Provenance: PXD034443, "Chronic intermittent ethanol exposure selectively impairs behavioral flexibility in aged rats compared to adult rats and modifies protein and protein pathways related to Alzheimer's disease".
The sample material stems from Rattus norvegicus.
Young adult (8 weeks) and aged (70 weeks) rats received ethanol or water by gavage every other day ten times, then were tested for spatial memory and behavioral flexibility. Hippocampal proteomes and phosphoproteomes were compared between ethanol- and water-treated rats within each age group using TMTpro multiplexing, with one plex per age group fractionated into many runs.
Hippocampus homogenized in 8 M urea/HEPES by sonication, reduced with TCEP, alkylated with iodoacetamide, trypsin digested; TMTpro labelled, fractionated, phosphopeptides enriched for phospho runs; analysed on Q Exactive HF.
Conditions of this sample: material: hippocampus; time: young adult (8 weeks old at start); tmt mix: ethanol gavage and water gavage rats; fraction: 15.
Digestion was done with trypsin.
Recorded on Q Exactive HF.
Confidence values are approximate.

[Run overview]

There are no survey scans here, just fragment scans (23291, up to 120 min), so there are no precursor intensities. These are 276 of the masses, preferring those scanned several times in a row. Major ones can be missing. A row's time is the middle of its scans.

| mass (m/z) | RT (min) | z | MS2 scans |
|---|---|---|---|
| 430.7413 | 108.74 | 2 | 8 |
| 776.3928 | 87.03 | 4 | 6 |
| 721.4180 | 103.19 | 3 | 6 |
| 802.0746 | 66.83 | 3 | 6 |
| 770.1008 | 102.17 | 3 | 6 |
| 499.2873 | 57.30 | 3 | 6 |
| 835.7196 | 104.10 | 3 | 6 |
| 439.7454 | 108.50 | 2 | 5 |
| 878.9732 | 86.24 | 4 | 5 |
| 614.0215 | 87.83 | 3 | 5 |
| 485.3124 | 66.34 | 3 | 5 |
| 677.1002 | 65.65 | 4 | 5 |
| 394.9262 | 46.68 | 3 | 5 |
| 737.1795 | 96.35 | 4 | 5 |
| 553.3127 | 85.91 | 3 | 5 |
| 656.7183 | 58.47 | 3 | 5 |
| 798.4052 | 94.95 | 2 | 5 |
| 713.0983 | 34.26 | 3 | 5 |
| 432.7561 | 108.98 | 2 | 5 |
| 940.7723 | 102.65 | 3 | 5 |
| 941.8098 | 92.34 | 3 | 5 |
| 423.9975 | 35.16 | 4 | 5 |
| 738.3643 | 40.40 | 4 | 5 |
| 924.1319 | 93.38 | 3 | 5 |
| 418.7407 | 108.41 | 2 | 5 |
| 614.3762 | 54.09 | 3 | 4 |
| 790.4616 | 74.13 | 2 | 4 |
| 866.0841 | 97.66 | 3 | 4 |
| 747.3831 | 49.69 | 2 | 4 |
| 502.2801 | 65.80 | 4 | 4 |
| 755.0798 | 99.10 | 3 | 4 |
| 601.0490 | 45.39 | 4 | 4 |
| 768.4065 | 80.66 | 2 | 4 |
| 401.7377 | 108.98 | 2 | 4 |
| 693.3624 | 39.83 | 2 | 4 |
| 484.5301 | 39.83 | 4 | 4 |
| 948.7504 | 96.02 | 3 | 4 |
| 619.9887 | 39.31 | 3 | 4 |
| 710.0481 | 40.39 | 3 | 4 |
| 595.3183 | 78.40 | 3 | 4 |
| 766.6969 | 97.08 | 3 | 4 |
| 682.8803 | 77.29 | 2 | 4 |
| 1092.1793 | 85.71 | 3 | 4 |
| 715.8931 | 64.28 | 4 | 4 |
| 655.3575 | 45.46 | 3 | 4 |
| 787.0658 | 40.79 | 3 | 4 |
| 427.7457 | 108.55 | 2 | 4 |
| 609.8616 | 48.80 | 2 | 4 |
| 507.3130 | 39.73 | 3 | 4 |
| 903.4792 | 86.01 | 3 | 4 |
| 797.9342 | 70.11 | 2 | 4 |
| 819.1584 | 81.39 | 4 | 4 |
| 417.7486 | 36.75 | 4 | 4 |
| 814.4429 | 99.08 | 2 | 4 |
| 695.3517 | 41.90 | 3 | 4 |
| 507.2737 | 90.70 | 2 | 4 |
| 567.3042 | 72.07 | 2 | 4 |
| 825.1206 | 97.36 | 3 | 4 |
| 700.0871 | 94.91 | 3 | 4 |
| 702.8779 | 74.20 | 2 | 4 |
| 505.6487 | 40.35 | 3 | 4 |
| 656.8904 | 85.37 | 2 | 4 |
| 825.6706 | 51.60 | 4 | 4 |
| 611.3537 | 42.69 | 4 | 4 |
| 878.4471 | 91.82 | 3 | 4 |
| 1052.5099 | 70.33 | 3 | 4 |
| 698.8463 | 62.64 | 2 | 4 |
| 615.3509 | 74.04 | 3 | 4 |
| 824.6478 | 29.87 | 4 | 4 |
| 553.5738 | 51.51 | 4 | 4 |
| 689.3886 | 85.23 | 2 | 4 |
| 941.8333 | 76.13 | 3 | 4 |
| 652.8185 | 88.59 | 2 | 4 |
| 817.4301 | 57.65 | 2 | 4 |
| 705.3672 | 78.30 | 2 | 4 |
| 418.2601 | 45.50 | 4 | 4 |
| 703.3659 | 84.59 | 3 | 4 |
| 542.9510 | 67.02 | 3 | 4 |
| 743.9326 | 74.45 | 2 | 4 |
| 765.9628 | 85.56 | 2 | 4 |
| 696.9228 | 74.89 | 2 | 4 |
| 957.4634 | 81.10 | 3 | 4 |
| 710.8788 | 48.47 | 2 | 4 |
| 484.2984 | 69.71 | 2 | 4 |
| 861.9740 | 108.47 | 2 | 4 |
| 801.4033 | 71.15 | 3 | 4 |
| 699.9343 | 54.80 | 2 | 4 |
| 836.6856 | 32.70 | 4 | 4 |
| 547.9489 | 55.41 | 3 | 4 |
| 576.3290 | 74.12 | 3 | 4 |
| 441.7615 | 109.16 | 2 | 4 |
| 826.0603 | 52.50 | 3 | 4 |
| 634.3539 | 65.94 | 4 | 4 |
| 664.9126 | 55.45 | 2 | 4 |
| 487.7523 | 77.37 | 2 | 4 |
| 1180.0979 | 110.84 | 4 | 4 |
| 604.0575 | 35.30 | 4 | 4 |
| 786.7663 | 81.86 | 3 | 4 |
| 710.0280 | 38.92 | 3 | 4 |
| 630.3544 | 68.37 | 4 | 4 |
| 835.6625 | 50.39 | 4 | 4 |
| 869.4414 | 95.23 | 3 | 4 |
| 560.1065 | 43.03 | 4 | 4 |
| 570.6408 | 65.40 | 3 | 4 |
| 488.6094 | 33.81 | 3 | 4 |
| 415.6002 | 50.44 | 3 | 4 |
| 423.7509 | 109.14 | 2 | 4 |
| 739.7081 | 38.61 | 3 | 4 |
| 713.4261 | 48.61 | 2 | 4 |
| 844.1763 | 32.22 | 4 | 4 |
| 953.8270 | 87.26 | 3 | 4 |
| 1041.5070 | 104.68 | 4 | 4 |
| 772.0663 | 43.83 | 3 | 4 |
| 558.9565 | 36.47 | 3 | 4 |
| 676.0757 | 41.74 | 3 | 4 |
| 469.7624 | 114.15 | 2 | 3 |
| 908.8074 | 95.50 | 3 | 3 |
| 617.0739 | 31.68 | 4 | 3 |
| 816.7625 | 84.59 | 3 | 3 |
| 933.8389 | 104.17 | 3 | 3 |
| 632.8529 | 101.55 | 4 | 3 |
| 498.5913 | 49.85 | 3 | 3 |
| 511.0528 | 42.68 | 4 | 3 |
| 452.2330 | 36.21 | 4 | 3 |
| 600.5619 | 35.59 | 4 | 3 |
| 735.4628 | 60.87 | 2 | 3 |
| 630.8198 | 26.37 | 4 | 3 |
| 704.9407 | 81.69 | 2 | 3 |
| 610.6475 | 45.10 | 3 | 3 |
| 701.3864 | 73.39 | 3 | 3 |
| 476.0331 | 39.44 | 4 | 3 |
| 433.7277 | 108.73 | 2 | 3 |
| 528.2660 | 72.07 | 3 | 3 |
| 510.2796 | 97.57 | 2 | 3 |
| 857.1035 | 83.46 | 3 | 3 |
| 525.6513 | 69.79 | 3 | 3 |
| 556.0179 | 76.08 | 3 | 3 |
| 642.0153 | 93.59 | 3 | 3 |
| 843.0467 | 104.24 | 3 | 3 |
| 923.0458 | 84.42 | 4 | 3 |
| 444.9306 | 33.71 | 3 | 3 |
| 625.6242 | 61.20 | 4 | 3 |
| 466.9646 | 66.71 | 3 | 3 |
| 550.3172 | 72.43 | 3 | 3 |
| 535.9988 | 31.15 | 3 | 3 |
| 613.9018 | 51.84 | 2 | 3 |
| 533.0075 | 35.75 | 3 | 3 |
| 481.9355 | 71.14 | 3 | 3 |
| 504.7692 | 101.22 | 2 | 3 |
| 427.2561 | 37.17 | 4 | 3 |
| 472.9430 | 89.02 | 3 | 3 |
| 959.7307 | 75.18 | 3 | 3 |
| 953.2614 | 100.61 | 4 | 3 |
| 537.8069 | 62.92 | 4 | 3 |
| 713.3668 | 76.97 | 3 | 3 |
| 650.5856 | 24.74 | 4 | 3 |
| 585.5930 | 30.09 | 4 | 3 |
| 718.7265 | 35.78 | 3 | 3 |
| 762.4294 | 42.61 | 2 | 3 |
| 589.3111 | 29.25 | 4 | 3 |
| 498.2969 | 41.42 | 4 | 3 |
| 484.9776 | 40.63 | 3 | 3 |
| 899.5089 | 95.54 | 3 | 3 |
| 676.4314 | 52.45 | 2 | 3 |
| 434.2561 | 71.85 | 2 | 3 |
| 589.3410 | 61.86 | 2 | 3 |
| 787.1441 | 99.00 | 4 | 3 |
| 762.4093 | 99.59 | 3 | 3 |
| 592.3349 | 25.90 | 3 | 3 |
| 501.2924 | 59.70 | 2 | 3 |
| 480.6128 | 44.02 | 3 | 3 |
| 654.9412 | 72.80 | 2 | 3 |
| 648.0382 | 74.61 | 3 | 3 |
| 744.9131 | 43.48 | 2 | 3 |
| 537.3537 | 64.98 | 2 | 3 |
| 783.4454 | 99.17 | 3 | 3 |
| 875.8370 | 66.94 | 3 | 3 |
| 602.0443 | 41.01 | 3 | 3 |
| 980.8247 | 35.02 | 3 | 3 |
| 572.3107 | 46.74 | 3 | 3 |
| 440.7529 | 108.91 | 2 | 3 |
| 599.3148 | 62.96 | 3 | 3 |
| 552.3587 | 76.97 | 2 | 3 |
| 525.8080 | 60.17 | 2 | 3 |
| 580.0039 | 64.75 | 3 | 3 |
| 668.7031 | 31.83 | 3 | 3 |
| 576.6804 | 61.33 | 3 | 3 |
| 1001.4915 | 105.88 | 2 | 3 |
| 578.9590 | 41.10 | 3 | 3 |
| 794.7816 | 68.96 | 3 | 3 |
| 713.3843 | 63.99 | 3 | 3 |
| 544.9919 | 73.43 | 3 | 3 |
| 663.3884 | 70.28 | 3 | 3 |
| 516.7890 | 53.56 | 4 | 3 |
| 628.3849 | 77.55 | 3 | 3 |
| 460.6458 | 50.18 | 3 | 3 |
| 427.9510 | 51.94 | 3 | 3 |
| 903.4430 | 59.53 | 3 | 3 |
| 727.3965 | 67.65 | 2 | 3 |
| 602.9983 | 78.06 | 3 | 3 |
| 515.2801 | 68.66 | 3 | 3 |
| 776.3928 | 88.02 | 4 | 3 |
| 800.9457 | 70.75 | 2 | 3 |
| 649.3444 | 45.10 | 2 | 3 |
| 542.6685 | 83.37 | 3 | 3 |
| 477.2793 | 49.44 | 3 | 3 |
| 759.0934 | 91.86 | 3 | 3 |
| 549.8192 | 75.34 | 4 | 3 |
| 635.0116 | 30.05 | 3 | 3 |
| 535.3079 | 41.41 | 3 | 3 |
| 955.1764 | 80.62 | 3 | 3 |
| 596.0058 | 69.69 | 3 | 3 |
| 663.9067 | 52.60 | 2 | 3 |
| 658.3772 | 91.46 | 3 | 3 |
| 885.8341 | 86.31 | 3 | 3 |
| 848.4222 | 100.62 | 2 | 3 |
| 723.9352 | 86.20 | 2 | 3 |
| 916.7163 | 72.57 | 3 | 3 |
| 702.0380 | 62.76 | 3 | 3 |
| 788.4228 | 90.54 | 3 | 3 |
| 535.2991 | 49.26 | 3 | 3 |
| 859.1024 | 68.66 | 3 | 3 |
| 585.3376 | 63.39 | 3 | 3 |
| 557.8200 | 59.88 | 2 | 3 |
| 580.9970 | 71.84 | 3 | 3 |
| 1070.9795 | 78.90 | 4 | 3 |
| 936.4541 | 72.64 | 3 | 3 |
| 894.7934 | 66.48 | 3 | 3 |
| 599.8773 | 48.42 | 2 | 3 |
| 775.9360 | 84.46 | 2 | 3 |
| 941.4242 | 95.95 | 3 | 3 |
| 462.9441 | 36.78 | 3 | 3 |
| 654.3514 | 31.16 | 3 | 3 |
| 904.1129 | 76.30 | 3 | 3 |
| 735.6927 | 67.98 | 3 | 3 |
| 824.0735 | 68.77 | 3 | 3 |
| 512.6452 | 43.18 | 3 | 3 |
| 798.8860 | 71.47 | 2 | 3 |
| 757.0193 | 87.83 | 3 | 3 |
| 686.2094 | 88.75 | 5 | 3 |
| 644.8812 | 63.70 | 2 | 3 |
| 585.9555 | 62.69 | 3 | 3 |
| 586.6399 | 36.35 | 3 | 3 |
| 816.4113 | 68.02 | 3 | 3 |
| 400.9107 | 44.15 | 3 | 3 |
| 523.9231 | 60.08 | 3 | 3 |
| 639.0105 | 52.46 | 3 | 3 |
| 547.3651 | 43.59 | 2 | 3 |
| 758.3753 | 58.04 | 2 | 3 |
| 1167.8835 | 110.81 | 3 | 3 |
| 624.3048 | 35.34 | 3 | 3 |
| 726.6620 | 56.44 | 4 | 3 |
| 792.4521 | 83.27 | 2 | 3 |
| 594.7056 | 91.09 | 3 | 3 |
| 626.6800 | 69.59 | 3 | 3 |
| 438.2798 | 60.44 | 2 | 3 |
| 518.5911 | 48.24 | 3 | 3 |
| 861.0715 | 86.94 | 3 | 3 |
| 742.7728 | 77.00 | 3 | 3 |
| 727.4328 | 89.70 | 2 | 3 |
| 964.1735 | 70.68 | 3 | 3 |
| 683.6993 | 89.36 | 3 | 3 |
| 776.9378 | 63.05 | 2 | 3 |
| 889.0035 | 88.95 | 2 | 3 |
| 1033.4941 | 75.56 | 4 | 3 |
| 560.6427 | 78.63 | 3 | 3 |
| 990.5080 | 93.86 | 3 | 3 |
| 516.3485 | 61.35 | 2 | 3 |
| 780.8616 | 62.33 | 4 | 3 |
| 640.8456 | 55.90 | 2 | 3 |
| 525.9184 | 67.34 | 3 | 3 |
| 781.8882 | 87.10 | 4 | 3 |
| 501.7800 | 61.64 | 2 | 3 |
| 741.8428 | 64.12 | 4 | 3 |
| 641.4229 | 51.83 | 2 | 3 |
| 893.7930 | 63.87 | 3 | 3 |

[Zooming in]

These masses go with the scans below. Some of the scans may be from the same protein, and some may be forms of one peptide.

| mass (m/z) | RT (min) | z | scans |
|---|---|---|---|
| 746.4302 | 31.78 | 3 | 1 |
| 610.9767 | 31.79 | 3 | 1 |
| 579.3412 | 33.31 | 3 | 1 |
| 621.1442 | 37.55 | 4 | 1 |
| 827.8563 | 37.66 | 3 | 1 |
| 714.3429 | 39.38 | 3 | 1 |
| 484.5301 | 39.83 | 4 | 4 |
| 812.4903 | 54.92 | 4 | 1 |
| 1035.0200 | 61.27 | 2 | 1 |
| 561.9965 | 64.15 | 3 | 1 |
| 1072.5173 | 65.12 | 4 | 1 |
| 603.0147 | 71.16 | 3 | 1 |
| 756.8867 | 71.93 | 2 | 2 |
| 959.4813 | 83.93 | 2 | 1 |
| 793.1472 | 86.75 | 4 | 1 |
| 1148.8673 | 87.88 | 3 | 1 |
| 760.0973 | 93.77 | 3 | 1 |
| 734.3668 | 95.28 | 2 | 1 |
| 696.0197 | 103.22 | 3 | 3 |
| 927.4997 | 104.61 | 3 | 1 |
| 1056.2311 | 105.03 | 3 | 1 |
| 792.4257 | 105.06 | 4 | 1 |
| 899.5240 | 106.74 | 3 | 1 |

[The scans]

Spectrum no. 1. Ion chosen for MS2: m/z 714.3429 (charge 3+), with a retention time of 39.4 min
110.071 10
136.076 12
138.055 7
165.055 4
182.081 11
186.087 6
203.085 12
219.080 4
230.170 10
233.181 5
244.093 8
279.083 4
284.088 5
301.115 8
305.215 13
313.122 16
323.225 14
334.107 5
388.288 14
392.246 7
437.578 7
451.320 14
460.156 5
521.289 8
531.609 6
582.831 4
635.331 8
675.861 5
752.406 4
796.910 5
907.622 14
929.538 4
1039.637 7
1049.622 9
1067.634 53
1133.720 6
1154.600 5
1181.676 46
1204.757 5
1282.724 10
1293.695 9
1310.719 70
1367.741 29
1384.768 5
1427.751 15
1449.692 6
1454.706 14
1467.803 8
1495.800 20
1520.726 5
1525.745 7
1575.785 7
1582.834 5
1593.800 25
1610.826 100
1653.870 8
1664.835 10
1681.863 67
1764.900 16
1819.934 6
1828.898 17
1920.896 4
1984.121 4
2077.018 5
Peak labels: Y immonium = 136.076, y1 = 182.081, internal GQ = 186.087, internal AM[+15.9949] = 219.080, internal EN = 244.093, internal M[+15.9949]M = 279.083, internal NEG = 301.115, cleaved tag = 305.215, y2 = 313.122, internal DAM[+15.9949] = 334.107, b1 = 392.246, y3 = 460.156, b2 = 521.289, b5-17(2+) = 582.831, b3 = 635.331, b7-17(2+) = 675.861, b9-18(2+) = 796.910, a4 = 1039.637, b4-18 = 1049.622, b4 = 1067.634, b5 = 1181.676, a6 = 1282.724, b6-17 = 1293.695, b6 = 1310.719, b7 = 1367.741, a8 = 1467.803, b8 = 1495.800, a9 = 1582.834, b9-17 = 1593.800, b9 = 1610.826, a10 = 1653.870, b10-17 = 1664.835, b10 = 1681.863, b11-64 = 1764.900, b11 = 1828.898
Candidates, best first:
#1 [+304.2071]-SENK[+304.2071]NEGQDAM[+15.9949]MY (near certain, 98%)
Protein: Neuroplastin (Nptn, P97546)

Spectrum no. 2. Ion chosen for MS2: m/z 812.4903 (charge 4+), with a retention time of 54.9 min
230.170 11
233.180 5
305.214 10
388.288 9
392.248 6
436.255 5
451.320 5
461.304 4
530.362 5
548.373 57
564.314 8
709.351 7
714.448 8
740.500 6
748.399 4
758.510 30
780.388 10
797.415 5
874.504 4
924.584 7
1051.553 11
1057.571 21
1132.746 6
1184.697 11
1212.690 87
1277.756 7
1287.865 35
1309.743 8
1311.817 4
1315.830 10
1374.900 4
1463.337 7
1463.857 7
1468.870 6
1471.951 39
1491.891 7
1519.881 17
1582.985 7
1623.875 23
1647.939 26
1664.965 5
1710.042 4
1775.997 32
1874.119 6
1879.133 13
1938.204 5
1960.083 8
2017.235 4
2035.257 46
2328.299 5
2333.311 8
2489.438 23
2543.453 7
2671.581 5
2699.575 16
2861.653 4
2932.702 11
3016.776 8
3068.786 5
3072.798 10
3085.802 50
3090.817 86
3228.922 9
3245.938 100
Peak labels: cleaved tag = 305.214, b1 = 392.248, internal PPLQ = 436.255, y1 = 451.320, y2-18 = 530.362, y2 = 548.373, internal PPLQQ = 564.314, b4 = 709.351, internal PSPK[+304.2071] = 714.448, y4-18 = 740.500, y4 = 758.510, b5 = 780.388, internal PSPK[+304.2071]PI = 924.584, a6 = 1184.697, b6 = 1212.690, y6 = 1287.865, b7 = 1309.743, y7 = 1374.900, y8 = 1471.951, a9 = 1491.891, b9 = 1519.881, y9-17 = 1582.985, b10 = 1647.939, y10-18 = 1710.042, b11 = 1775.997, y12 = 1938.204, b13 = 1960.083, y13-18 = 2017.235, y13 = 2035.257, b15 = 2489.438, a17 = 2671.581, b17 = 2699.575
Candidates, best first:
#1 [+304.2071]-SEGMAK[+304.2071]PPLQQPSPK[+304.2071]PIPK[+304.2071] (near certain, 99%)
Protein: Protein piccolo (Pclo, Q9JKS6)

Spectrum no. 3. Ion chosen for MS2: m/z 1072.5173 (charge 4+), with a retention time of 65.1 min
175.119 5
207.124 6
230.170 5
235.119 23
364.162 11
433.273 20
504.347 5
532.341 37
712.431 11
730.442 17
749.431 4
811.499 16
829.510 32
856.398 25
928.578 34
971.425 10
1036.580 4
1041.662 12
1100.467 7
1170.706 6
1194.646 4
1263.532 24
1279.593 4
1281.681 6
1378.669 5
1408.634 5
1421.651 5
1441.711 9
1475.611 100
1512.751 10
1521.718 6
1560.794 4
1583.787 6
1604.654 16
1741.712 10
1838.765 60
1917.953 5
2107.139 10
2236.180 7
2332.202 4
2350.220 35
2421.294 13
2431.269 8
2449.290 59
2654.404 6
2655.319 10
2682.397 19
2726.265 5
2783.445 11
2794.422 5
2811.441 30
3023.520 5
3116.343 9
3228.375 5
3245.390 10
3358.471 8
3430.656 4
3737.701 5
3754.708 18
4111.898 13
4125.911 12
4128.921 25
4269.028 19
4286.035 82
Peak labels: y1 = 175.119, internal PH-28 = 207.124, internal PH = 235.119, internal PHE = 364.162, b1 = 433.273, a2 = 504.347, b2 = 532.341, b4-18 = 712.431, b4 = 730.442, b5-18 = 811.499, b5 = 829.510, y7 = 856.398, b6 = 928.578, y8 = 971.425, b7 = 1041.662, y9 = 1100.467, b8 = 1170.706, y10 = 1263.532, y21(2+) = 1421.651, y12 = 1475.611, b11 = 1560.794, y13 = 1604.654, y14 = 1741.712, y15 = 1838.765, b13 = 2107.139, b14 = 2236.180, b15-18 = 2332.202, b15 = 2350.220, a16 = 2421.294, b16-18 = 2431.269, b16 = 2449.290, b19-18 = 2794.422, y24-18 = 3228.375, y29-18 = 3737.701
Candidates, best first:
#1 [+304.2071]-QVPTVVIEC[+57.0215]DDNK[+304.2071]ENVPHEPDYEDSSC[+57.0215]LYAR (near certain, 99%)
Protein: Phosphatase and actin regulator 1 (Phactr1, P62024)

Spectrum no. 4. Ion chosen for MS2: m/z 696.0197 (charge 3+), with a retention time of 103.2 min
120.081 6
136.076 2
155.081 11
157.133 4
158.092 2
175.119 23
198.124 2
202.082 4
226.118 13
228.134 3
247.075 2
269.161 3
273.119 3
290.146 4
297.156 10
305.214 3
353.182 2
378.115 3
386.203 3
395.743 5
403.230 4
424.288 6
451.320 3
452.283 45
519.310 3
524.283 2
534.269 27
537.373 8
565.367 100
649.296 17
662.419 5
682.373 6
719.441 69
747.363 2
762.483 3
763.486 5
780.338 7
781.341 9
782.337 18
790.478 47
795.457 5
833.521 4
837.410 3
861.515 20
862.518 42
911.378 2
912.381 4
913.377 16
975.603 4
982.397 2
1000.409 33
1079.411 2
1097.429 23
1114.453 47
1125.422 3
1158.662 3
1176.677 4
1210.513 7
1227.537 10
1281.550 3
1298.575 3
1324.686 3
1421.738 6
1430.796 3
Peak labels: F immonium = 120.081, internal PG = 155.081, y1-17 = 158.092, y1 = 175.119, internal NS = 202.082, internal PGA = 226.118, internal LN = 228.134, internal MD = 247.075, y2-17 = 273.119, y2 = 290.146, internal PGAA = 297.156, cleaved tag = 305.214, internal MMD = 378.115, y3-17 = 386.203, y3 = 403.230, a1 = 424.288, b1 = 452.283, internal PGAALN = 524.283, y4 = 534.269, a2 = 537.373, b2 = 565.367, y5 = 649.296, b3 = 662.419, b4 = 719.441, a5 = 762.483, y6 = 780.338, b5 = 790.478, a6 = 833.521, b6 = 861.515, y7 = 911.378
Candidates, best first:
#1 [+304.2071]-FIPGAALNSMMDMLDR (near certain, 99%)
Protein: Isoleucine--tRNA ligase, mitochondrial (Iars2, A0A0G2K261)

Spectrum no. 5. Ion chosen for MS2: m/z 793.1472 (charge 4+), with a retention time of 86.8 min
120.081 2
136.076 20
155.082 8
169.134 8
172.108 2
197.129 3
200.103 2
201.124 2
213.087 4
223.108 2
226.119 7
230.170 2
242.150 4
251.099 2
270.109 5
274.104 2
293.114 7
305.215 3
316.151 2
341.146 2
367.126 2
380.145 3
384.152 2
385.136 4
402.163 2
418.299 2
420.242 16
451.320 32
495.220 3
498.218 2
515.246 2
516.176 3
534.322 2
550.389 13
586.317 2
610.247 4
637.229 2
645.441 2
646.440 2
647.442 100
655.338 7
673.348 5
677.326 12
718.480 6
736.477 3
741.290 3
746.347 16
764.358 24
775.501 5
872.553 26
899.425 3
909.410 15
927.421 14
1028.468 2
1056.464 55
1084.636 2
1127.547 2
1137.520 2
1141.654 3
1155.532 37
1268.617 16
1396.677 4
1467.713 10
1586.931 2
Peak labels: Y immonium = 136.076, internal GP = 155.082, internal PV-28 = 169.134, internal QA-28 = 172.108, internal PV = 197.129, internal QA = 200.103, internal PD = 213.087, internal PGA = 226.119, internal LQ = 242.150, internal DGP = 270.109, internal ASD = 274.104, internal YE = 293.114, cleaved tag = 305.215, internal SDI = 316.151, internal DPGA = 341.146, internal SYE = 380.145, internal DGPD = 385.136, internal QASD = 402.163, b1 = 420.242, y1 = 451.320, y2 = 550.389, internal PC[+57.0215]SYE = 637.229, y3 = 647.442, b3 = 677.326, y4 = 718.480, b4-18 = 746.347, b4 = 764.358, y5 = 775.501, y6 = 872.553, a5 = 899.425, b5-18 = 909.410, b5 = 927.421, a6 = 1028.468, b6 = 1056.464, y8 = 1084.636, b7-18 = 1137.520, y9 = 1141.654, b7 = 1155.532, b8 = 1268.617, b9 = 1396.677, b10 = 1467.713
Candidates, best first:
#1 [+304.2071]-DPC[+57.0215]SYEVLQASDIMDGPDPGAPVK[+304.2071] (near certain, 99%)
Protein: Phosphatase and actin regulator 1 (Phactr1, P62024)

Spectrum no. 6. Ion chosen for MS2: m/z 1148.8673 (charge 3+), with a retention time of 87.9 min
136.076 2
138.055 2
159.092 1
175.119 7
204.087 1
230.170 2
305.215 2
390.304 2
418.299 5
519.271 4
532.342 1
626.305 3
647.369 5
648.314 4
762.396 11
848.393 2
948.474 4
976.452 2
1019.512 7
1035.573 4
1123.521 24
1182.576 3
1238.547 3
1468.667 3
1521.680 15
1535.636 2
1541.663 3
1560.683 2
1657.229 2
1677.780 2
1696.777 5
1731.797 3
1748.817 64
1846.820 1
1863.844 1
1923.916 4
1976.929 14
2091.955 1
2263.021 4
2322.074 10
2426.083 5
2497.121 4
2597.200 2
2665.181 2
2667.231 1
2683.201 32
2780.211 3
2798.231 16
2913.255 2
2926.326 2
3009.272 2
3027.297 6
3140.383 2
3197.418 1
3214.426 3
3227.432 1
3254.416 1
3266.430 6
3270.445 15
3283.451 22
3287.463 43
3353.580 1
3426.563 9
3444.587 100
Peak labels: Y immonium = 136.076, W immonium = 159.092, y1 = 175.119, cleaved tag = 305.215, a1 = 390.304, b1 = 418.299, y4 = 519.271, b2 = 532.342, b3 = 647.369, y5 = 648.314, b4 = 762.396, y7 = 848.393, b5 = 948.474, y8 = 976.452, b6 = 1019.512, y9 = 1123.521, b7 = 1182.576, y10 = 1238.547, b10 = 1468.667, y12 = 1521.680, y13 = 1677.780, b12 = 1696.777, y14-17 = 1731.797, y14 = 1748.817, y15-17 = 1846.820, y15 = 1863.844, b14 = 1923.916, y16 = 1976.929, y17 = 2091.955, y19 = 2263.021, b17 = 2322.074, y20 = 2426.083, y21 = 2497.121, b19 = 2597.200, y22-18 = 2665.181, y22 = 2683.201, y23 = 2798.231, y24 = 2913.255, b22 = 2926.326, y25-18 = 3009.272, y25 = 3027.297, b24-17 = 3140.383, prec = 3444.587
Candidates, best first:
#1 [+304.2071]-LNDDWAYGNDLDARPWDFQAEEC[+57.0215]ALR (near certain, 99%)
Protein: Striatin-interacting protein 1 (Strip1, G3V8E2)

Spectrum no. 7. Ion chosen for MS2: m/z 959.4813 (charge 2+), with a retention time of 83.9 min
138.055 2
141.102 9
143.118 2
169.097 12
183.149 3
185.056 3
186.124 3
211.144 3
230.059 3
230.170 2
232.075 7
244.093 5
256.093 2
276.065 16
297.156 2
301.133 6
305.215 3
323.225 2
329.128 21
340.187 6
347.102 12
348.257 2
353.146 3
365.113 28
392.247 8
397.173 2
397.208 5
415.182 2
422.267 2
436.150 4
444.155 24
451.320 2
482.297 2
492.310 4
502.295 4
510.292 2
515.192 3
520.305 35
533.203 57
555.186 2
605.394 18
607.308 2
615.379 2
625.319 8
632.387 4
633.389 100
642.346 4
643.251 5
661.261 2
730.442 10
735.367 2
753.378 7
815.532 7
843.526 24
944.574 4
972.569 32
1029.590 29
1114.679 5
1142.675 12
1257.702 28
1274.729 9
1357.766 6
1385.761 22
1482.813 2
Peak labels: internal PA-28 = 141.102, internal PA = 169.097, internal LP-28 = 183.149, internal LP = 211.144, internal AC[+57.0215] = 232.075, internal DQ = 244.093, internal C[+57.0215]D = 276.065, internal QPA = 297.156, cleaved tag = 305.215, internal PAC[+57.0215] = 329.128, internal PLE = 340.187, y3-18 = 347.102, y3 = 365.113, b1 = 392.247, internal PLEG = 397.208, internal EGLD = 415.182, y4 = 436.150, internal PAC[+57.0215]D = 444.155, a2 = 492.310, b2-18 = 502.295, internal PLEGL = 510.292, y5-18 = 515.192, b2 = 520.305, y5 = 533.203, a3 = 605.394, b3-18 = 615.379, internal PLEGLD = 625.319, b3 = 633.389, y6-18 = 643.251, y6 = 661.261, b4 = 730.442, a5 = 815.532, b5 = 843.526, a6 = 944.574, b6 = 972.569, b7 = 1029.590, a8 = 1114.679, b8 = 1142.675, b9 = 1257.702, a10 = 1357.766, b10 = 1385.761, b11 = 1482.813
Candidates, best first:
#1 [+304.2071]-SQLPLEGLDQPAC[+57.0215]DA (near certain, 99%)
Protein: Serine/threonine-protein kinase MRCK beta (Cdc42bpb, Q7TT49)

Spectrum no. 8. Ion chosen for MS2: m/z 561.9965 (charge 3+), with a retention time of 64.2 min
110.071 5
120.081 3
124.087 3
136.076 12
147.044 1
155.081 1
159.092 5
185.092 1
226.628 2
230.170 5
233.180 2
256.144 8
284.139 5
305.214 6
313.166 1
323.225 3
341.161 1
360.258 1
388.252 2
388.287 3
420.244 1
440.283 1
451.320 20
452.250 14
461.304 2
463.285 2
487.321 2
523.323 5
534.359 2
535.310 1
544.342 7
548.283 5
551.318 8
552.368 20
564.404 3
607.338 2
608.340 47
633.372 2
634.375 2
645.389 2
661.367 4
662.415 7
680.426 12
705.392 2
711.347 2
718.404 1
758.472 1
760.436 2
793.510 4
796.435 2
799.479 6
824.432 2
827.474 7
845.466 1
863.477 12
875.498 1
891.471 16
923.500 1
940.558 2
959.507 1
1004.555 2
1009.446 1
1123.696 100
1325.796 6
Peak labels: W immonium = 159.092, cleaved tag = 305.214, internal GPW = 341.161, y4-18(2+) = 388.252, y1 = 451.320, b1 = 452.250, b2-64 = 487.321, a2 = 523.323, y2-18 = 534.359, b3-64 = 544.342, b2 = 551.318, y2 = 552.368, b3 = 608.340, y3-18 = 662.415, y3 = 680.426, b4 = 705.392, y4 = 793.510, b5-64 = 827.474, a5 = 863.477, b5 = 891.471, b6-64 = 940.558, b6 = 1004.555
Candidates, best first:
#1 [+304.2071]-M[+15.9949]VGPWIQTK[+304.2071] (near certain, 99%)
Protein: Alpha-actinin-4 (Actn4, Q9QXQ0)

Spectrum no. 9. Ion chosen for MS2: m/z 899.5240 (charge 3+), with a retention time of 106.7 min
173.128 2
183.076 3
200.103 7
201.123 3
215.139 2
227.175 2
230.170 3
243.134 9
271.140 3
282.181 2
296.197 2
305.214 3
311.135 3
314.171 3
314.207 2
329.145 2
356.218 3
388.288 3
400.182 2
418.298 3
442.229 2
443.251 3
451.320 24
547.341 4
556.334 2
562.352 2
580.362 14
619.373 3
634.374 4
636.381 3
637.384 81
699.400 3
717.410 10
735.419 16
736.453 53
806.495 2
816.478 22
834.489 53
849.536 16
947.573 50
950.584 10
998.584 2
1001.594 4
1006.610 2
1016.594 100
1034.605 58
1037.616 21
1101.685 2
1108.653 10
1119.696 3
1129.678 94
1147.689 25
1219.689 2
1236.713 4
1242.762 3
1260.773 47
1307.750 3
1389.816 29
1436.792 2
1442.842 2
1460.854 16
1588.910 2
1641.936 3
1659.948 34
Peak labels: internal TV-28 = 173.128, internal AQ = 200.103, internal TV = 201.123, internal TL = 215.139, internal IL = 227.175, internal LE = 243.134, internal AQA = 271.140, internal TVL-18 = 296.197, cleaved tag = 305.214, internal EAQ-18 = 311.135, internal LEA = 314.171, internal TVL = 314.207, internal EAQ = 329.145, internal ILE = 356.218, internal EAQA = 400.182, b1 = 418.298, internal LEAQ = 442.229, internal SILE = 443.251, y1 = 451.320, b2 = 547.341, y2-18 = 562.352, y2 = 580.362, y3-18 = 619.373, b3 = 634.374, y3 = 637.384, b4-18 = 717.410, b4 = 735.419, y4 = 736.453, a5 = 806.495, b5-18 = 816.478, b5 = 834.489, y5 = 849.536, b6 = 947.573, y6 = 950.584, a7 = 1006.610, b7-18 = 1016.594, b7 = 1034.605, y7 = 1037.616, y8 = 1108.653, a8 = 1119.696, b8-18 = 1129.678, b8 = 1147.689, y9-17 = 1219.689, y9 = 1236.713, b9-18 = 1242.762, b9 = 1260.773, y10 = 1307.750, b10 = 1389.816, y11 = 1436.792, b11-18 = 1442.842, b11 = 1460.854, b12 = 1588.910, b13-18 = 1641.936, b13 = 1659.948
Candidates, best first:
#1 [+304.2071]-LESTVLSILEAQASTLVGEK[+304.2071] (near certain, 99%)
Protein: Protein piccolo (Pclo, Q9JKS6)

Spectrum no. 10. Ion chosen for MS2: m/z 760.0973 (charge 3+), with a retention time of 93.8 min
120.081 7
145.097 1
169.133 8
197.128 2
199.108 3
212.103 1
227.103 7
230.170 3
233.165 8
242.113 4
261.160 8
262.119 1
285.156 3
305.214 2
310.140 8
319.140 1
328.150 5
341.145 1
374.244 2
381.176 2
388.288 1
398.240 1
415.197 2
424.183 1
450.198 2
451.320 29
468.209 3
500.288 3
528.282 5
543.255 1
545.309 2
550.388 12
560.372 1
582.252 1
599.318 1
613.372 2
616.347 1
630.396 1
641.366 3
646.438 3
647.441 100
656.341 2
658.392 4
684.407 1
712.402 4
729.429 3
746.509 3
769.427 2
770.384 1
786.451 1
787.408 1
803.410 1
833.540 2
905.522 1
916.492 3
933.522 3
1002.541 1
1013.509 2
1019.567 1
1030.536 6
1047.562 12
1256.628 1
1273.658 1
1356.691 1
Peak labels: F immonium = 120.081, internal VP-28 = 169.133, internal VP = 197.128, internal PE-28 = 199.108, internal NP = 212.103, internal PE = 227.103, a2 = 233.165, b2 = 261.160, internal FN = 262.119, internal LGN = 285.156, cleaved tag = 305.214, internal PET-18 = 310.140, internal GFN = 319.140, internal PET = 328.150, internal NPE = 341.145, b3 = 374.244, internal LLGN = 398.240, y1 = 451.320, b5-17 = 528.282, b5 = 545.309, y2 = 550.388, a6 = 630.396, b6-17 = 641.366, y3 = 647.441, b6 = 658.392, b7-17 = 712.402, b7 = 729.429, y4 = 746.509, b8-17 = 769.427, b8 = 786.451, y5 = 833.540, a9 = 905.522, b9-17 = 916.492, b9 = 933.522, a10 = 1019.567, b10-17 = 1030.536, b10 = 1047.562, b12-17 = 1256.628, b12 = 1273.658, b13-18 = 1356.691
Candidates, best first:
#1 FLLGNLAGFNPETASVPVK[+304.2071] (near certain, 99%)
Protein: Isoleucine--tRNA ligase, mitochondrial (Iars2, A0A0G2K261)

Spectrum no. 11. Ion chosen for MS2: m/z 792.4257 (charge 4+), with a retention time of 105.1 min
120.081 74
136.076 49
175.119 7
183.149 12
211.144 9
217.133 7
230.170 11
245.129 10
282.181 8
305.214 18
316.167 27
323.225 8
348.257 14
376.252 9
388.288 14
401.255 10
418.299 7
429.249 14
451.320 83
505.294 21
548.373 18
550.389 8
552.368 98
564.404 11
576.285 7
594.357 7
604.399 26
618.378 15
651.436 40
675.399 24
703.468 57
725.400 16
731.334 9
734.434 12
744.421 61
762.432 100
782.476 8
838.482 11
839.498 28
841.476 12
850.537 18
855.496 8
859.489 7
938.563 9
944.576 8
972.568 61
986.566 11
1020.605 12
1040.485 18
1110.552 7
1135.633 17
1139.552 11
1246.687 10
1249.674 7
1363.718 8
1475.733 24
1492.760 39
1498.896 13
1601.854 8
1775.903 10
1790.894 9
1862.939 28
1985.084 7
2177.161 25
Peak labels: F immonium = 120.081, Y immonium = 136.076, internal PL-28 = 183.149, internal PL = 211.144, internal PF-28 = 217.133, internal PF = 245.129, cleaved tag = 305.214, internal PFA = 316.167, a1 = 348.257, b1 = 376.252, internal PFAI = 429.249, y1 = 451.320, b2 = 505.294, y2 = 552.368, internal PFAIM[+15.9949] = 576.285, b3 = 618.378, y3 = 651.436, b4 = 675.399, internal PLYNNE = 731.334, a5 = 734.434, b5-18 = 744.421, b5 = 762.432, y4 = 782.476, y5 = 839.498, b6-18 = 841.476, b6 = 859.489, a7 = 944.576, b7 = 972.568, y6 = 986.566, b8 = 1135.633, y8 = 1246.687, b9 = 1249.674, b10 = 1363.718, b11-17 = 1475.733, b11 = 1492.760, b14-17 = 1790.894
Candidates, best first:
#1 [+304.2071]-AELGSPLYNNEPFAIM[+15.9949]LFGMVTK[+304.2071] (near certain, 99%)
Protein: Striatin-interacting protein 1 (Strip1, G3V8E2)

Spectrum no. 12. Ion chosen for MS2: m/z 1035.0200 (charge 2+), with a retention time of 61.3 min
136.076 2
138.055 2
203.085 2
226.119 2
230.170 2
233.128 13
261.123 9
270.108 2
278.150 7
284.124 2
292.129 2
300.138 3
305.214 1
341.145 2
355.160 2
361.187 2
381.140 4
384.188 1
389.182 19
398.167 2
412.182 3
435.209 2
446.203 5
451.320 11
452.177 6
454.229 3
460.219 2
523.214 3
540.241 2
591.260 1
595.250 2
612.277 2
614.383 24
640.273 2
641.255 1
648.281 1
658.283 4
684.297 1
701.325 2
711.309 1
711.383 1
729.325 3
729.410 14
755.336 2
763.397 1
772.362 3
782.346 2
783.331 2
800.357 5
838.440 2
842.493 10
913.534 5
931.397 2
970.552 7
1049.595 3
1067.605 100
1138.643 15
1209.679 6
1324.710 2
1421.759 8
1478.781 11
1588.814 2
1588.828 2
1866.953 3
Peak labels: Y immonium = 136.076, b2 = 203.085, internal APG = 226.119, internal PY-28 = 233.128, internal PY = 261.123, internal GPD = 270.108, internal PDA = 284.124, internal YQ = 292.129, b3 = 300.138, cleaved tag = 305.214, internal GPDA = 341.145, internal PDAA = 355.160, internal PYQ = 389.182, internal QGPD = 398.167, internal PYQG = 446.203, y1 = 451.320, internal PGALD = 454.229, internal APYQ = 460.219, b5 = 591.260, y2 = 614.383, b6 = 648.281, internal PYQGPD = 658.283, y11(2+) = 711.383, y3 = 729.410, y4 = 842.493, y5 = 913.534, b9 = 931.397, y6 = 970.552, y7-18 = 1049.595, y7 = 1067.605, y8 = 1138.643, y9 = 1209.679, y10 = 1324.710, y11 = 1421.759, y12 = 1478.781, y13-18 = 1588.828, y15 = 1866.953
Candidates, best first:
#1 MAPYQGPDAAPGALDYK[+304.2071] (near certain, 99%)
Protein: Alpha-actinin-4 (Actn4, Q9QXQ0)

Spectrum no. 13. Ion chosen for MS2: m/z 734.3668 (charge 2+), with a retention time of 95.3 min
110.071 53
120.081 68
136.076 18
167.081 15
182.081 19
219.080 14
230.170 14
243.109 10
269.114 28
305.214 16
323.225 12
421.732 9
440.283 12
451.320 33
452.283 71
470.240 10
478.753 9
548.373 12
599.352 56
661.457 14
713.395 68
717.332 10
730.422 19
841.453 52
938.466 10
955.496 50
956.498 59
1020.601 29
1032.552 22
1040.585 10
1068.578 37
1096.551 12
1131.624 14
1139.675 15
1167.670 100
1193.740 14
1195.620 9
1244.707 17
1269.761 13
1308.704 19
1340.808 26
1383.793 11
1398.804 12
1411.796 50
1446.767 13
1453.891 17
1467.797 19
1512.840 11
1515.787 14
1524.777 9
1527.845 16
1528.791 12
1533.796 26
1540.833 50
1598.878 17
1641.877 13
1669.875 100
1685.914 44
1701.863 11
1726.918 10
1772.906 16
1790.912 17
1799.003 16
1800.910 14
Peak labels: F immonium = 120.081, Y immonium = 136.076, y1 = 182.081, y2 = 269.114, cleaved tag = 305.214, b1 = 452.283, internal NQNI = 470.240, b2 = 599.352, b3 = 713.395, b4 = 841.453, b5-17 = 938.466, b5 = 955.496, b5 M+1 = 956.498, a6 = 1040.585, b6 = 1068.578
Candidates, best first:
#1 [+304.2071]-FFNQNIMSY (near certain, 99%)
Protein: Striatin-interacting protein 1 (Strip1, G3V8E2)

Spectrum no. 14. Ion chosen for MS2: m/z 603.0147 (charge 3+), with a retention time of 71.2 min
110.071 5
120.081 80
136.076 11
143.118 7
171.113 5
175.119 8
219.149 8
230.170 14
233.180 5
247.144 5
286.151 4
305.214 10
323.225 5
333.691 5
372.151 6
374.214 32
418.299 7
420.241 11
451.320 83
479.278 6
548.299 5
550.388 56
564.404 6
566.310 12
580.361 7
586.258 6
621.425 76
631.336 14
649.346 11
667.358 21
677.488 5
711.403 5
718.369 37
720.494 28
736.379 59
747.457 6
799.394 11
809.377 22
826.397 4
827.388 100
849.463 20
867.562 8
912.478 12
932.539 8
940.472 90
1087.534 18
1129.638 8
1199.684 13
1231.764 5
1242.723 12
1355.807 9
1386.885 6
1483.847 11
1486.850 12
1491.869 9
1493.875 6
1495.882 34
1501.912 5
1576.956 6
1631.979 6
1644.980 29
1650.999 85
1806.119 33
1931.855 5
Peak labels: F immonium = 120.081, internal VA-28 = 143.118, internal VA = 171.113, internal FV-28 = 219.149, internal FV = 247.144, cleaved tag = 305.214, y1 = 451.320, b2 = 479.278, b3-18 = 548.299, y2 = 550.388, b3 = 566.310, y3 = 621.425, b4-18 = 649.346, b4 = 667.358, y4 = 720.494, a5 = 799.394, b5-18 = 809.377, b5 = 827.388, y5 = 867.562, a6 = 912.478, b6 = 940.472, b7 = 1087.534
Candidates, best first:
#1 [+304.2071]-SSSTC[+57.0215]LFVAVK[+304.2071] (near certain, 99%)
Protein: Serine/threonine-protein kinase MRCK beta (Cdc42bpb, Q7TT49)

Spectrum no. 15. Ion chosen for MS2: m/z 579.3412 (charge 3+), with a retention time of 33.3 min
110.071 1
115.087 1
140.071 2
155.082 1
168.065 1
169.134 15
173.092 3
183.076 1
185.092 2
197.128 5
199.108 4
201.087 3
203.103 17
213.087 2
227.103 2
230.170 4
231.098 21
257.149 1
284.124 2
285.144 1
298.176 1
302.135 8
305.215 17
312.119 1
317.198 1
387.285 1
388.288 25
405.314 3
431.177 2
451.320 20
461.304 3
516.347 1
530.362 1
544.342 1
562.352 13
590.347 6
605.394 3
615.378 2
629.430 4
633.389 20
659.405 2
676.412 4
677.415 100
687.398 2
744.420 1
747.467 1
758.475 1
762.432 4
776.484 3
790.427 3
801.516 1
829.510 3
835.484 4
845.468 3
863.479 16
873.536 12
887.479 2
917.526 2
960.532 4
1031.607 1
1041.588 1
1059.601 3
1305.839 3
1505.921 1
Peak labels: internal PV-28 = 169.134, internal EA-28 = 173.092, internal EA-18 = 183.076, internal PV = 197.128, internal PE-28 = 199.108, internal EA = 201.087, a2 = 203.103, b2-18 = 213.087, internal PE = 227.103, b2 = 231.098, b3-18 = 284.124, b3 = 302.135, cleaved tag = 305.215, b4 = 431.177, y1 = 451.320, internal K[+304.2071]P = 530.362, y2-18 = 562.352, internal AEK[+304.2071]-18 = 615.378, internal K[+304.2071]PV = 629.430, internal AEK[+304.2071] = 633.389, y3-18 = 659.405, y3 = 677.415, y4-18 = 758.475, internal EAEK[+304.2071] = 762.432, y4 = 776.484, a5 = 835.484, b5-18 = 845.468, b5 = 863.479, y5 = 873.536, b6 = 960.532, a7 = 1031.607, b7-18 = 1041.588, b7 = 1059.601, y6 = 1305.839, y8 = 1505.921
Candidates, best first:
#1 TEAEK[+304.2071]PVPEK[+304.2071] (near certain, 99%)
Protein: Protein piccolo (Pclo, Q9JKS6)

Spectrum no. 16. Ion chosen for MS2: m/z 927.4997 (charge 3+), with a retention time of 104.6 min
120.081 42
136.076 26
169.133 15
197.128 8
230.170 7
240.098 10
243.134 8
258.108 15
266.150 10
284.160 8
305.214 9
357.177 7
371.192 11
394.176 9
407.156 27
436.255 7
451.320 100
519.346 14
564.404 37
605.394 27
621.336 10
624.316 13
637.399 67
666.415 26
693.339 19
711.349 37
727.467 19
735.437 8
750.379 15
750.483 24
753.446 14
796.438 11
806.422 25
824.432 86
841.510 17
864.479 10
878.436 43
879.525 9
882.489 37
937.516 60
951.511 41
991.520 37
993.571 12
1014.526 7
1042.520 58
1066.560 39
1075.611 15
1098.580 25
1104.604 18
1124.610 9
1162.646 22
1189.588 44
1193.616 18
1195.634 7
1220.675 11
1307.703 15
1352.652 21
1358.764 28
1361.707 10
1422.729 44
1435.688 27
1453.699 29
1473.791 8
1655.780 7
Peak labels: F immonium = 120.081, Y immonium = 136.076, internal PV-28 = 169.133, internal PV = 197.128, internal EQ-18 = 240.098, internal IE = 243.134, internal EQ = 258.108, internal PVS-18 = 266.150, internal PVS = 284.160, cleaved tag = 305.214, internal QLD = 357.177, internal IEQ = 371.192, b1 = 436.255, y1 = 451.320, y2 = 564.404, b3 = 624.316, b4-18 = 693.339, b4 = 711.349, y3 = 727.467, a5 = 796.438, b5-18 = 806.422, b5 = 824.432, y4 = 841.510, b6 = 937.516, b7 = 1066.560, y6 = 1075.611, y7 = 1162.646, b9 = 1307.703, y9 = 1358.764, b10 = 1422.729, y10 = 1473.791
Candidates, best first:
#1 [+304.2071]-MGMSIIEQLDPVSFSNYLK[+304.2071] (near certain, 99%)
Protein: Protein MEMO1 (Memo1, Q4QQR9)
Another precursor seems to contribute: [+304.2071]-TIFSEC[+57.0215]FYTMAMNELWK[+304.2071] (3+), giving b2 = 519.346, y2 = 637.399, b3 = 666.415, y3 = 750.483, b4 = 753.446, y4 = 879.525, b5 = 882.489, y5 = 993.571, b6 = 1042.520, y6 = 1124.610, b7 = 1189.588, b8 = 1352.652, b9 = 1453.699, b11 = 1655.780

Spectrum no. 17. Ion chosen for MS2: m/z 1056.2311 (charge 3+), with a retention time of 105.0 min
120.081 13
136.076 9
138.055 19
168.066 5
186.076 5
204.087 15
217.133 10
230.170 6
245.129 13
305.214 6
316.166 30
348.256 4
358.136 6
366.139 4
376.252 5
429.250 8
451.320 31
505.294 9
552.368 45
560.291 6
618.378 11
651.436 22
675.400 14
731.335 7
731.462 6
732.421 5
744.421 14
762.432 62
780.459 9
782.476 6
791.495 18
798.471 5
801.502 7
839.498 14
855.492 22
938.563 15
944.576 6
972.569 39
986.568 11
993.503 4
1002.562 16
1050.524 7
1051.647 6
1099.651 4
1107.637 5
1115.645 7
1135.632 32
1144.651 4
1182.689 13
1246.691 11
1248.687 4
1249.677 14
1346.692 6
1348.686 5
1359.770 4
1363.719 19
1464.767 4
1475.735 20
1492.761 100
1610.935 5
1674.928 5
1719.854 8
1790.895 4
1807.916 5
The same neutral mass as scan 11, in a different charge state and at about the same time. A modification may sit on another residue here, which would move the fragments between the two sites. The peaks in common include that scan's b8, b9, b10, b11, y1, y2, y3 and y8.
Peak labels: F immonium = 120.081, Y immonium = 136.076, internal PF-28 = 217.133, internal PF = 245.129, cleaved tag = 305.214, internal PFA = 316.166, a1 = 348.256, internal NNE = 358.136, b1 = 376.252, internal PFAI = 429.250, y1 = 451.320, b2 = 505.294, y2 = 552.368, internal PFAIM = 560.291, b3 = 618.378, y3 = 651.436, b4 = 675.400, internal PLYNNE = 731.335, b5-18 = 744.421, b5 = 762.432, y4-18 = 780.459, y5-64 = 791.495, y4 = 798.471, y5 = 855.492, y6-64 = 938.563, a7 = 944.576, b7 = 972.569, y6 = 1002.562, y7-64 = 1051.647, a8 = 1107.637, y7 = 1115.645, b8 = 1135.632, y8-64 = 1182.689, y8 = 1246.691, b9 = 1249.677, b10-17 = 1346.692, y9 = 1359.770, b10 = 1363.719, a11 = 1464.767, b11-17 = 1475.735, b11 = 1492.761, y12-64 = 1610.935, y12 = 1674.928, b13-17 = 1719.854, b14-17 = 1790.895, b14 = 1807.916
Candidates, best first:
#1 [+304.2071]-AELGSPLYNNEPFAIMLFGM[+15.9949]VTK[+304.2071] (likely, 75%)
#2 [+304.2071]-AELGSPLYNNEPFAIM[+15.9949]LFGMVTK[+304.2071] (long shot, 20%)
Protein: Striatin-interacting protein 1 (Strip1, G3V8E2)

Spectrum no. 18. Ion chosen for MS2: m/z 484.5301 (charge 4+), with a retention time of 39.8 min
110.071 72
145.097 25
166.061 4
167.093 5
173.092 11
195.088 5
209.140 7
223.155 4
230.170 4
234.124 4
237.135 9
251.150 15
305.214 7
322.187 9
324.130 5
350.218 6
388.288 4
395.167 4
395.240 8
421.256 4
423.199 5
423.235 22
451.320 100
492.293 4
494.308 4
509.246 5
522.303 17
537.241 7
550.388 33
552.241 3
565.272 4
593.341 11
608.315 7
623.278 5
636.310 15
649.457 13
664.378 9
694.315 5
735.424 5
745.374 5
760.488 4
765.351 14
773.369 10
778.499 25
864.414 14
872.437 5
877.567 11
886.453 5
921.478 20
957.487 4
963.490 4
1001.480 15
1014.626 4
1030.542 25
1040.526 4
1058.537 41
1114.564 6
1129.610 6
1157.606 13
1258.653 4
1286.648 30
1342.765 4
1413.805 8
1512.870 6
Peak labels: H immonium = 110.071, a2 = 145.097, internal GH-28 = 167.093, b2 = 173.092, internal GH = 195.088, internal HV-28 = 209.140, internal LH-28 = 223.155, internal HV = 237.135, internal LH = 251.150, cleaved tag = 305.214, internal ALH = 322.187, internal EGH = 324.130, internal LHV = 350.218, internal AEGH = 395.167, a4 = 395.240, internal ALHV = 421.256, internal EGHV = 423.199, b4 = 423.235, y1 = 451.320, a5 = 494.308, b5 = 522.303, y2 = 550.388, b6 = 593.341, y3 = 649.457, b7 = 664.378, y4-18 = 760.488, y4 = 778.499, y5 = 877.567, b10 = 921.478, y6 = 1014.626, a11 = 1030.542, b11-18 = 1040.526, b11 = 1058.537, a12 = 1129.610, b12 = 1157.606, a13 = 1258.653, b13 = 1286.648, y10 = 1342.765, y11 = 1413.805, y12 = 1512.870
Candidates, best first:
#1 TALHVAAAEGHVEVVK[+304.2071] (near certain, 99%)
Protein: Glutaminase kidney isoform, mitochondrial (Gls, P13264)

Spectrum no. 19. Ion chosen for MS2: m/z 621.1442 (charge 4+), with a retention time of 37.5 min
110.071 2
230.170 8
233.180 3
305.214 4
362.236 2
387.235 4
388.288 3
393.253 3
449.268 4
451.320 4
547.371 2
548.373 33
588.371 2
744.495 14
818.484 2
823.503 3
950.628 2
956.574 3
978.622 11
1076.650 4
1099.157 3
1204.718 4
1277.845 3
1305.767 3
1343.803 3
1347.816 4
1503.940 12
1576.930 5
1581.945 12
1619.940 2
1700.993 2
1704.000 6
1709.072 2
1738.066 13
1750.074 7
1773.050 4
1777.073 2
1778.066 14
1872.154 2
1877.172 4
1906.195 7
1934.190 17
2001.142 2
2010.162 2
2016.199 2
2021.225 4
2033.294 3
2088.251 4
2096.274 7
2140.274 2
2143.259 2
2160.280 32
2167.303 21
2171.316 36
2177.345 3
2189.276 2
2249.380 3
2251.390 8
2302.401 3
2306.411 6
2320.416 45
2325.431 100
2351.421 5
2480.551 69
Peak labels: cleaved tag = 305.214, b1 = 362.236, b2 = 449.268, y1 = 451.320, y2 = 548.373, y4 = 744.495, a4 = 950.628, internal PETK[+304.2071]PV = 956.574, b4 = 978.622, b6 = 1204.718, y6 = 1277.845, b7 = 1305.767, y8 = 1503.940, b8 = 1738.066, a10 = 1906.195, b10 = 1934.190, y10 = 2033.294
Candidates, best first:
#1 [+304.2071]-GSPK[+304.2071]PETK[+304.2071]PVPK[+304.2071] (near certain, 99%)
Protein: Protein piccolo (Pclo, Q9JKS6)

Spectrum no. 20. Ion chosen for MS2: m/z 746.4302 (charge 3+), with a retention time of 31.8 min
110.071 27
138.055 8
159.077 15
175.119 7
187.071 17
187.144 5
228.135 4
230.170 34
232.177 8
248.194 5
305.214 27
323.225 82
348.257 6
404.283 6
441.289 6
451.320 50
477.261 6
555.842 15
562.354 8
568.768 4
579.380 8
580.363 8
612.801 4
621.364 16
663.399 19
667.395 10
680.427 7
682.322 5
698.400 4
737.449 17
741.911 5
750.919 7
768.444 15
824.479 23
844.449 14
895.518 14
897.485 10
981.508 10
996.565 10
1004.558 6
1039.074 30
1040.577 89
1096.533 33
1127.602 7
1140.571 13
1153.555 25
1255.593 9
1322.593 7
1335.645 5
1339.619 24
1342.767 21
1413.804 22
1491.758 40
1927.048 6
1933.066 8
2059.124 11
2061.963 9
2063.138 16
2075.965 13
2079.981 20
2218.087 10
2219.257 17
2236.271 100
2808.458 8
Peak labels: cleaved tag = 305.214, b3(2+) = 441.289, y1 = 451.320, b5(2+) = 555.842, y2-17 = 562.354, y2 = 579.380, b6(2+) = 621.364, y3-17 = 663.399, y3 = 680.427, b8-18(2+) = 698.400, y4 = 737.449, b9-18(2+) = 741.911, b9(2+) = 750.919, y5 = 824.479, y6 = 895.518, y7 = 996.565, y8 = 1127.602, b7 = 1342.767, b8 = 1413.804
Candidates, best first:
#1 [+304.2071]-K[+304.2071]GSQTMTASGTQK[+304.2071] (near certain, 99%)
Protein: Protein piccolo (Pclo, Q9JKS6)

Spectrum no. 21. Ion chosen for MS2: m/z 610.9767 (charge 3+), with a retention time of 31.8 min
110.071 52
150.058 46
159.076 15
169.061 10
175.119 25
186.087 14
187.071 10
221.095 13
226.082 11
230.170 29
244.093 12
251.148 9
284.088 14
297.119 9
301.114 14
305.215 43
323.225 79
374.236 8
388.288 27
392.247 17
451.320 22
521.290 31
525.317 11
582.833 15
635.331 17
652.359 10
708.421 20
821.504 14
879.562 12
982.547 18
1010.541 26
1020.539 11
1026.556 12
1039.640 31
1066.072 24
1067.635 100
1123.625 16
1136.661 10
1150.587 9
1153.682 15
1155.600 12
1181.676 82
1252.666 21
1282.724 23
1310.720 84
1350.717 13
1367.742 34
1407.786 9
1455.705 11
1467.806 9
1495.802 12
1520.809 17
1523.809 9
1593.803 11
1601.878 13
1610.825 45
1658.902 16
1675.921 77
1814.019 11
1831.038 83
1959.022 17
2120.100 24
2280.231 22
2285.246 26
Relative to scan 1, this peptide measures about 310.10 Da lighter. The peaks in common include that scan's b2, b3, b4, b5, b6, b7, b8 and b9. Shifted by that mass: that scan's y3 to 150.058 (y1 here).
Peak labels: y1 = 150.058, y2 = 221.095, internal NEG = 301.114, cleaved tag = 305.215, b1 = 392.247, b2 = 521.290, b4-18(2+) = 525.317, b5-17(2+) = 582.833, b3 = 635.331, a4 = 1039.640, b4 = 1067.635, a5 = 1153.682, b5 = 1181.676, a6 = 1282.724, b6 = 1310.720, b7-17 = 1350.717, b7 = 1367.742, a8 = 1467.806, b8 = 1495.802, b9-17 = 1593.803, b9 = 1610.825
Candidates, best first:
#1 [+304.2071]-SENK[+304.2071]NEGQDAM (near certain, 99%)
Protein: Neuroplastin (Nptn, P97546)

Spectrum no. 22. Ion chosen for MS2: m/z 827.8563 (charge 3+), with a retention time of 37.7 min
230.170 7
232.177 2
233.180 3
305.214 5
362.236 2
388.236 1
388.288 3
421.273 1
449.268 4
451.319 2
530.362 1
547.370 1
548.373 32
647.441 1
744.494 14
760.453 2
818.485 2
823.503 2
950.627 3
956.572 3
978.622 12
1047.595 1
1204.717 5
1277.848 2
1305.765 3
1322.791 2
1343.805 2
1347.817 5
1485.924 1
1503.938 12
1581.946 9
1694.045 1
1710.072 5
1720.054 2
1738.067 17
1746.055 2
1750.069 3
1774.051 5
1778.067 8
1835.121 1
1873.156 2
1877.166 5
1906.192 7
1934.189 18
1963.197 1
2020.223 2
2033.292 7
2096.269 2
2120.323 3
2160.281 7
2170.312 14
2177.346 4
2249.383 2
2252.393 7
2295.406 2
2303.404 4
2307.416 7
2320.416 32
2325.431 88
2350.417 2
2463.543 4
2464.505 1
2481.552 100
Same neutral mass as scan 19, at another charge and at about the same time. The peaks in common include that scan's b8, b10, y1, y2, y4, y6, y8 and y10.
Peak labels: cleaved tag = 305.214, b1 = 362.236, a2 = 421.273, b2 = 449.268, y1 = 451.319, y2-18 = 530.362, y2 = 548.373, y3 = 647.441, y4 = 744.494, internal K[+304.2071]PET = 760.453, a4 = 950.627, internal PETK[+304.2071]PV = 956.572, b4 = 978.622, b6 = 1204.717, y6 = 1277.848, b7 = 1305.765, y8-18 = 1485.924, y8 = 1503.938, a8 = 1710.072, b8-18 = 1720.054, b8 = 1738.067, b9 = 1835.121, a10 = 1906.192, b10 = 1934.189, y10 = 2033.292, y11 = 2120.323, prec = 2481.552
Candidates, best first:
#1 [+304.2071]-GSPK[+304.2071]PETK[+304.2071]PVPK[+304.2071] (near certain, 99%)
Protein: Protein piccolo (Pclo, Q9JKS6)

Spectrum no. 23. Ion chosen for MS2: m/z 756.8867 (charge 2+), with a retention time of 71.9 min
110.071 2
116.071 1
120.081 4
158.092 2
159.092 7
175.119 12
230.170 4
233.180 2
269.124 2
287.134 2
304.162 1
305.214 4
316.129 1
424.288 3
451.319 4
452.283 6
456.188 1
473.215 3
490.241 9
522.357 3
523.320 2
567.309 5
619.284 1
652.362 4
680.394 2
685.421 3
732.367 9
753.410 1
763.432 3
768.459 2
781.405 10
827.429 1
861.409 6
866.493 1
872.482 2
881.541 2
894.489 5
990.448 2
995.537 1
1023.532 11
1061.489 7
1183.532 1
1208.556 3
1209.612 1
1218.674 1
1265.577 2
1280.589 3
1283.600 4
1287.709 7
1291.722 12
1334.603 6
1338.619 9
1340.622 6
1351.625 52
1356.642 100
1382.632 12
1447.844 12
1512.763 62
Peak labels: F immonium = 120.081, y1-17 = 158.092, W immonium = 159.092, y1 = 175.119, y2-17 = 287.134, y2 = 304.162, cleaved tag = 305.214, a1 = 424.288, b1 = 452.283, y3-17 = 473.215, y3 = 490.241, b2 = 523.320, y4 = 619.284, b3 = 652.362, y5 = 732.367, a4 = 753.410, b4 = 781.405, y6 = 861.409, a5 = 866.493, b5 = 894.489, y7 = 990.448, a6 = 995.537, b6 = 1023.532, y8 = 1061.489, b7 = 1209.612, prec = 1512.763
Candidates, best first:
#1 [+304.2071]-FAEELEWER (near certain, 99%)
Protein: Protein piccolo (Pclo, Q9JKS6)

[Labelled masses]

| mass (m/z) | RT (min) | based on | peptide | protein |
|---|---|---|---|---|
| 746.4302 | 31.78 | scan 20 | [+304.2071]-K[+304.2071]GSQTMTASGTQK[+304.2071] | Pclo |
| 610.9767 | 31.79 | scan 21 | [+304.2071]-SENK[+304.2071]NEGQDAM | Nptn |
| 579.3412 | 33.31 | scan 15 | TEAEK[+304.2071]PVPEK[+304.2071] | Pclo |
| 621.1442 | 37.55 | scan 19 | [+304.2071]-GSPK[+304.2071]PETK[+304.2071]PVPK[+304.2071] | Pclo |
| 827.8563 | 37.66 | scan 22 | [+304.2071]-GSPK[+304.2071]PETK[+304.2071]PVPK[+304.2071] | Pclo |
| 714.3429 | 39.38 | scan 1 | [+304.2071]-SENK[+304.2071]NEGQDAM[+15.9949]MY | Nptn |
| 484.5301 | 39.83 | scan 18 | TALHVAAAEGHVEVVK[+304.2071] | Gls |
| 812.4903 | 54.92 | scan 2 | [+304.2071]-SEGMAK[+304.2071]PPLQQPSPK[+304.2071]PIPK[+304.2071] | Pclo |
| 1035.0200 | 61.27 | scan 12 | MAPYQGPDAAPGALDYK[+304.2071] | Actn4 |
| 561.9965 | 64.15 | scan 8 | [+304.2071]-M[+15.9949]VGPWIQTK[+304.2071] | Actn4 |
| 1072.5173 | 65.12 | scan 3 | [+304.2071]-QVPTVVIEC[+57.0215]DDNK[+304.2071]ENVPHEPDYEDSSC[+57.0215]LYAR | Phactr1 |
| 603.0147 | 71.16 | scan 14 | [+304.2071]-SSSTC[+57.0215]LFVAVK[+304.2071] | Cdc42bpb |
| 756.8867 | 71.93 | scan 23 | [+304.2071]-FAEELEWER | Pclo |
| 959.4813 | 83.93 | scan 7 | [+304.2071]-SQLPLEGLDQPAC[+57.0215]DA | Cdc42bpb |
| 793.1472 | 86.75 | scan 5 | [+304.2071]-DPC[+57.0215]SYEVLQASDIMDGPDPGAPVK[+304.2071] | Phactr1 |
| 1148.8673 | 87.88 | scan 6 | [+304.2071]-LNDDWAYGNDLDARPWDFQAEEC[+57.0215]ALR | Strip1 |
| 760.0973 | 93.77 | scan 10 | FLLGNLAGFNPETASVPVK[+304.2071] | Iars2 |
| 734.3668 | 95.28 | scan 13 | [+304.2071]-FFNQNIMSY | Strip1 |
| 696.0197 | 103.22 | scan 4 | [+304.2071]-FIPGAALNSMMDMLDR | Iars2 |
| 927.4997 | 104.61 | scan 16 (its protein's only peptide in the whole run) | [+304.2071]-MGMSIIEQLDPVSFSNYLK[+304.2071] | Memo1 (rests on one peptide) |
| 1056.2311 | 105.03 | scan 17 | [+304.2071]-AELGSPLYNNEPFAIMLFGM[+15.9949]VTK[+304.2071] (site uncertain) | Strip1 |
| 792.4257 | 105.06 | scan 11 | [+304.2071]-AELGSPLYNNEPFAIM[+15.9949]LFGMVTK[+304.2071] | Strip1 |
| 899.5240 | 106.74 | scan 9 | [+304.2071]-LESTVLSILEAQASTLVGEK[+304.2071] | Pclo |

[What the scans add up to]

- Scans 1 and 21: 2 peptides of Neuroplastin (Nptn, P97546). These scans cover residues 245-257 of its 393 residues.
- Scans 2, 9, 15, 19, 20, 22 and 23: 6 peptides of Protein piccolo (Pclo, Q9JKS6). These scans cover residues 199-217, 813-824, 1116-1125, 1360-1379, 3176-3184 and 3652-3664 of its 5085 residues.
- Scans 3 and 5: 2 peptides of Phosphatase and actin regulator 1 (Phactr1, P62024). These scans cover residues 205-228 and 364-394 of its 580 residues.
- Scans 4 and 10: 2 peptides of Isoleucine--tRNA ligase, mitochondrial (Iars2, A0A0G2K261). These scans cover residues 501-516 and 732-750 of its 986 residues.
- Scans 6, 11, 13 and 17: 3 peptides of Striatin-interacting protein 1 (Strip1, G3V8E2). These scans cover residues 305-327, 671-679 and 802-827 of its 892 residues.
- Scans 7 and 14: 2 peptides of Serine/threonine-protein kinase MRCK beta (Cdc42bpb, Q7TT49). These scans cover residues 1341-1351 and 1699-1713 of its 1713 residues.
- Scans 8 and 12: 2 peptides of Alpha-actinin-4 (Actn4, Q9QXQ0). These scans cover residues 660-668 and 883-899 of its 911 residues.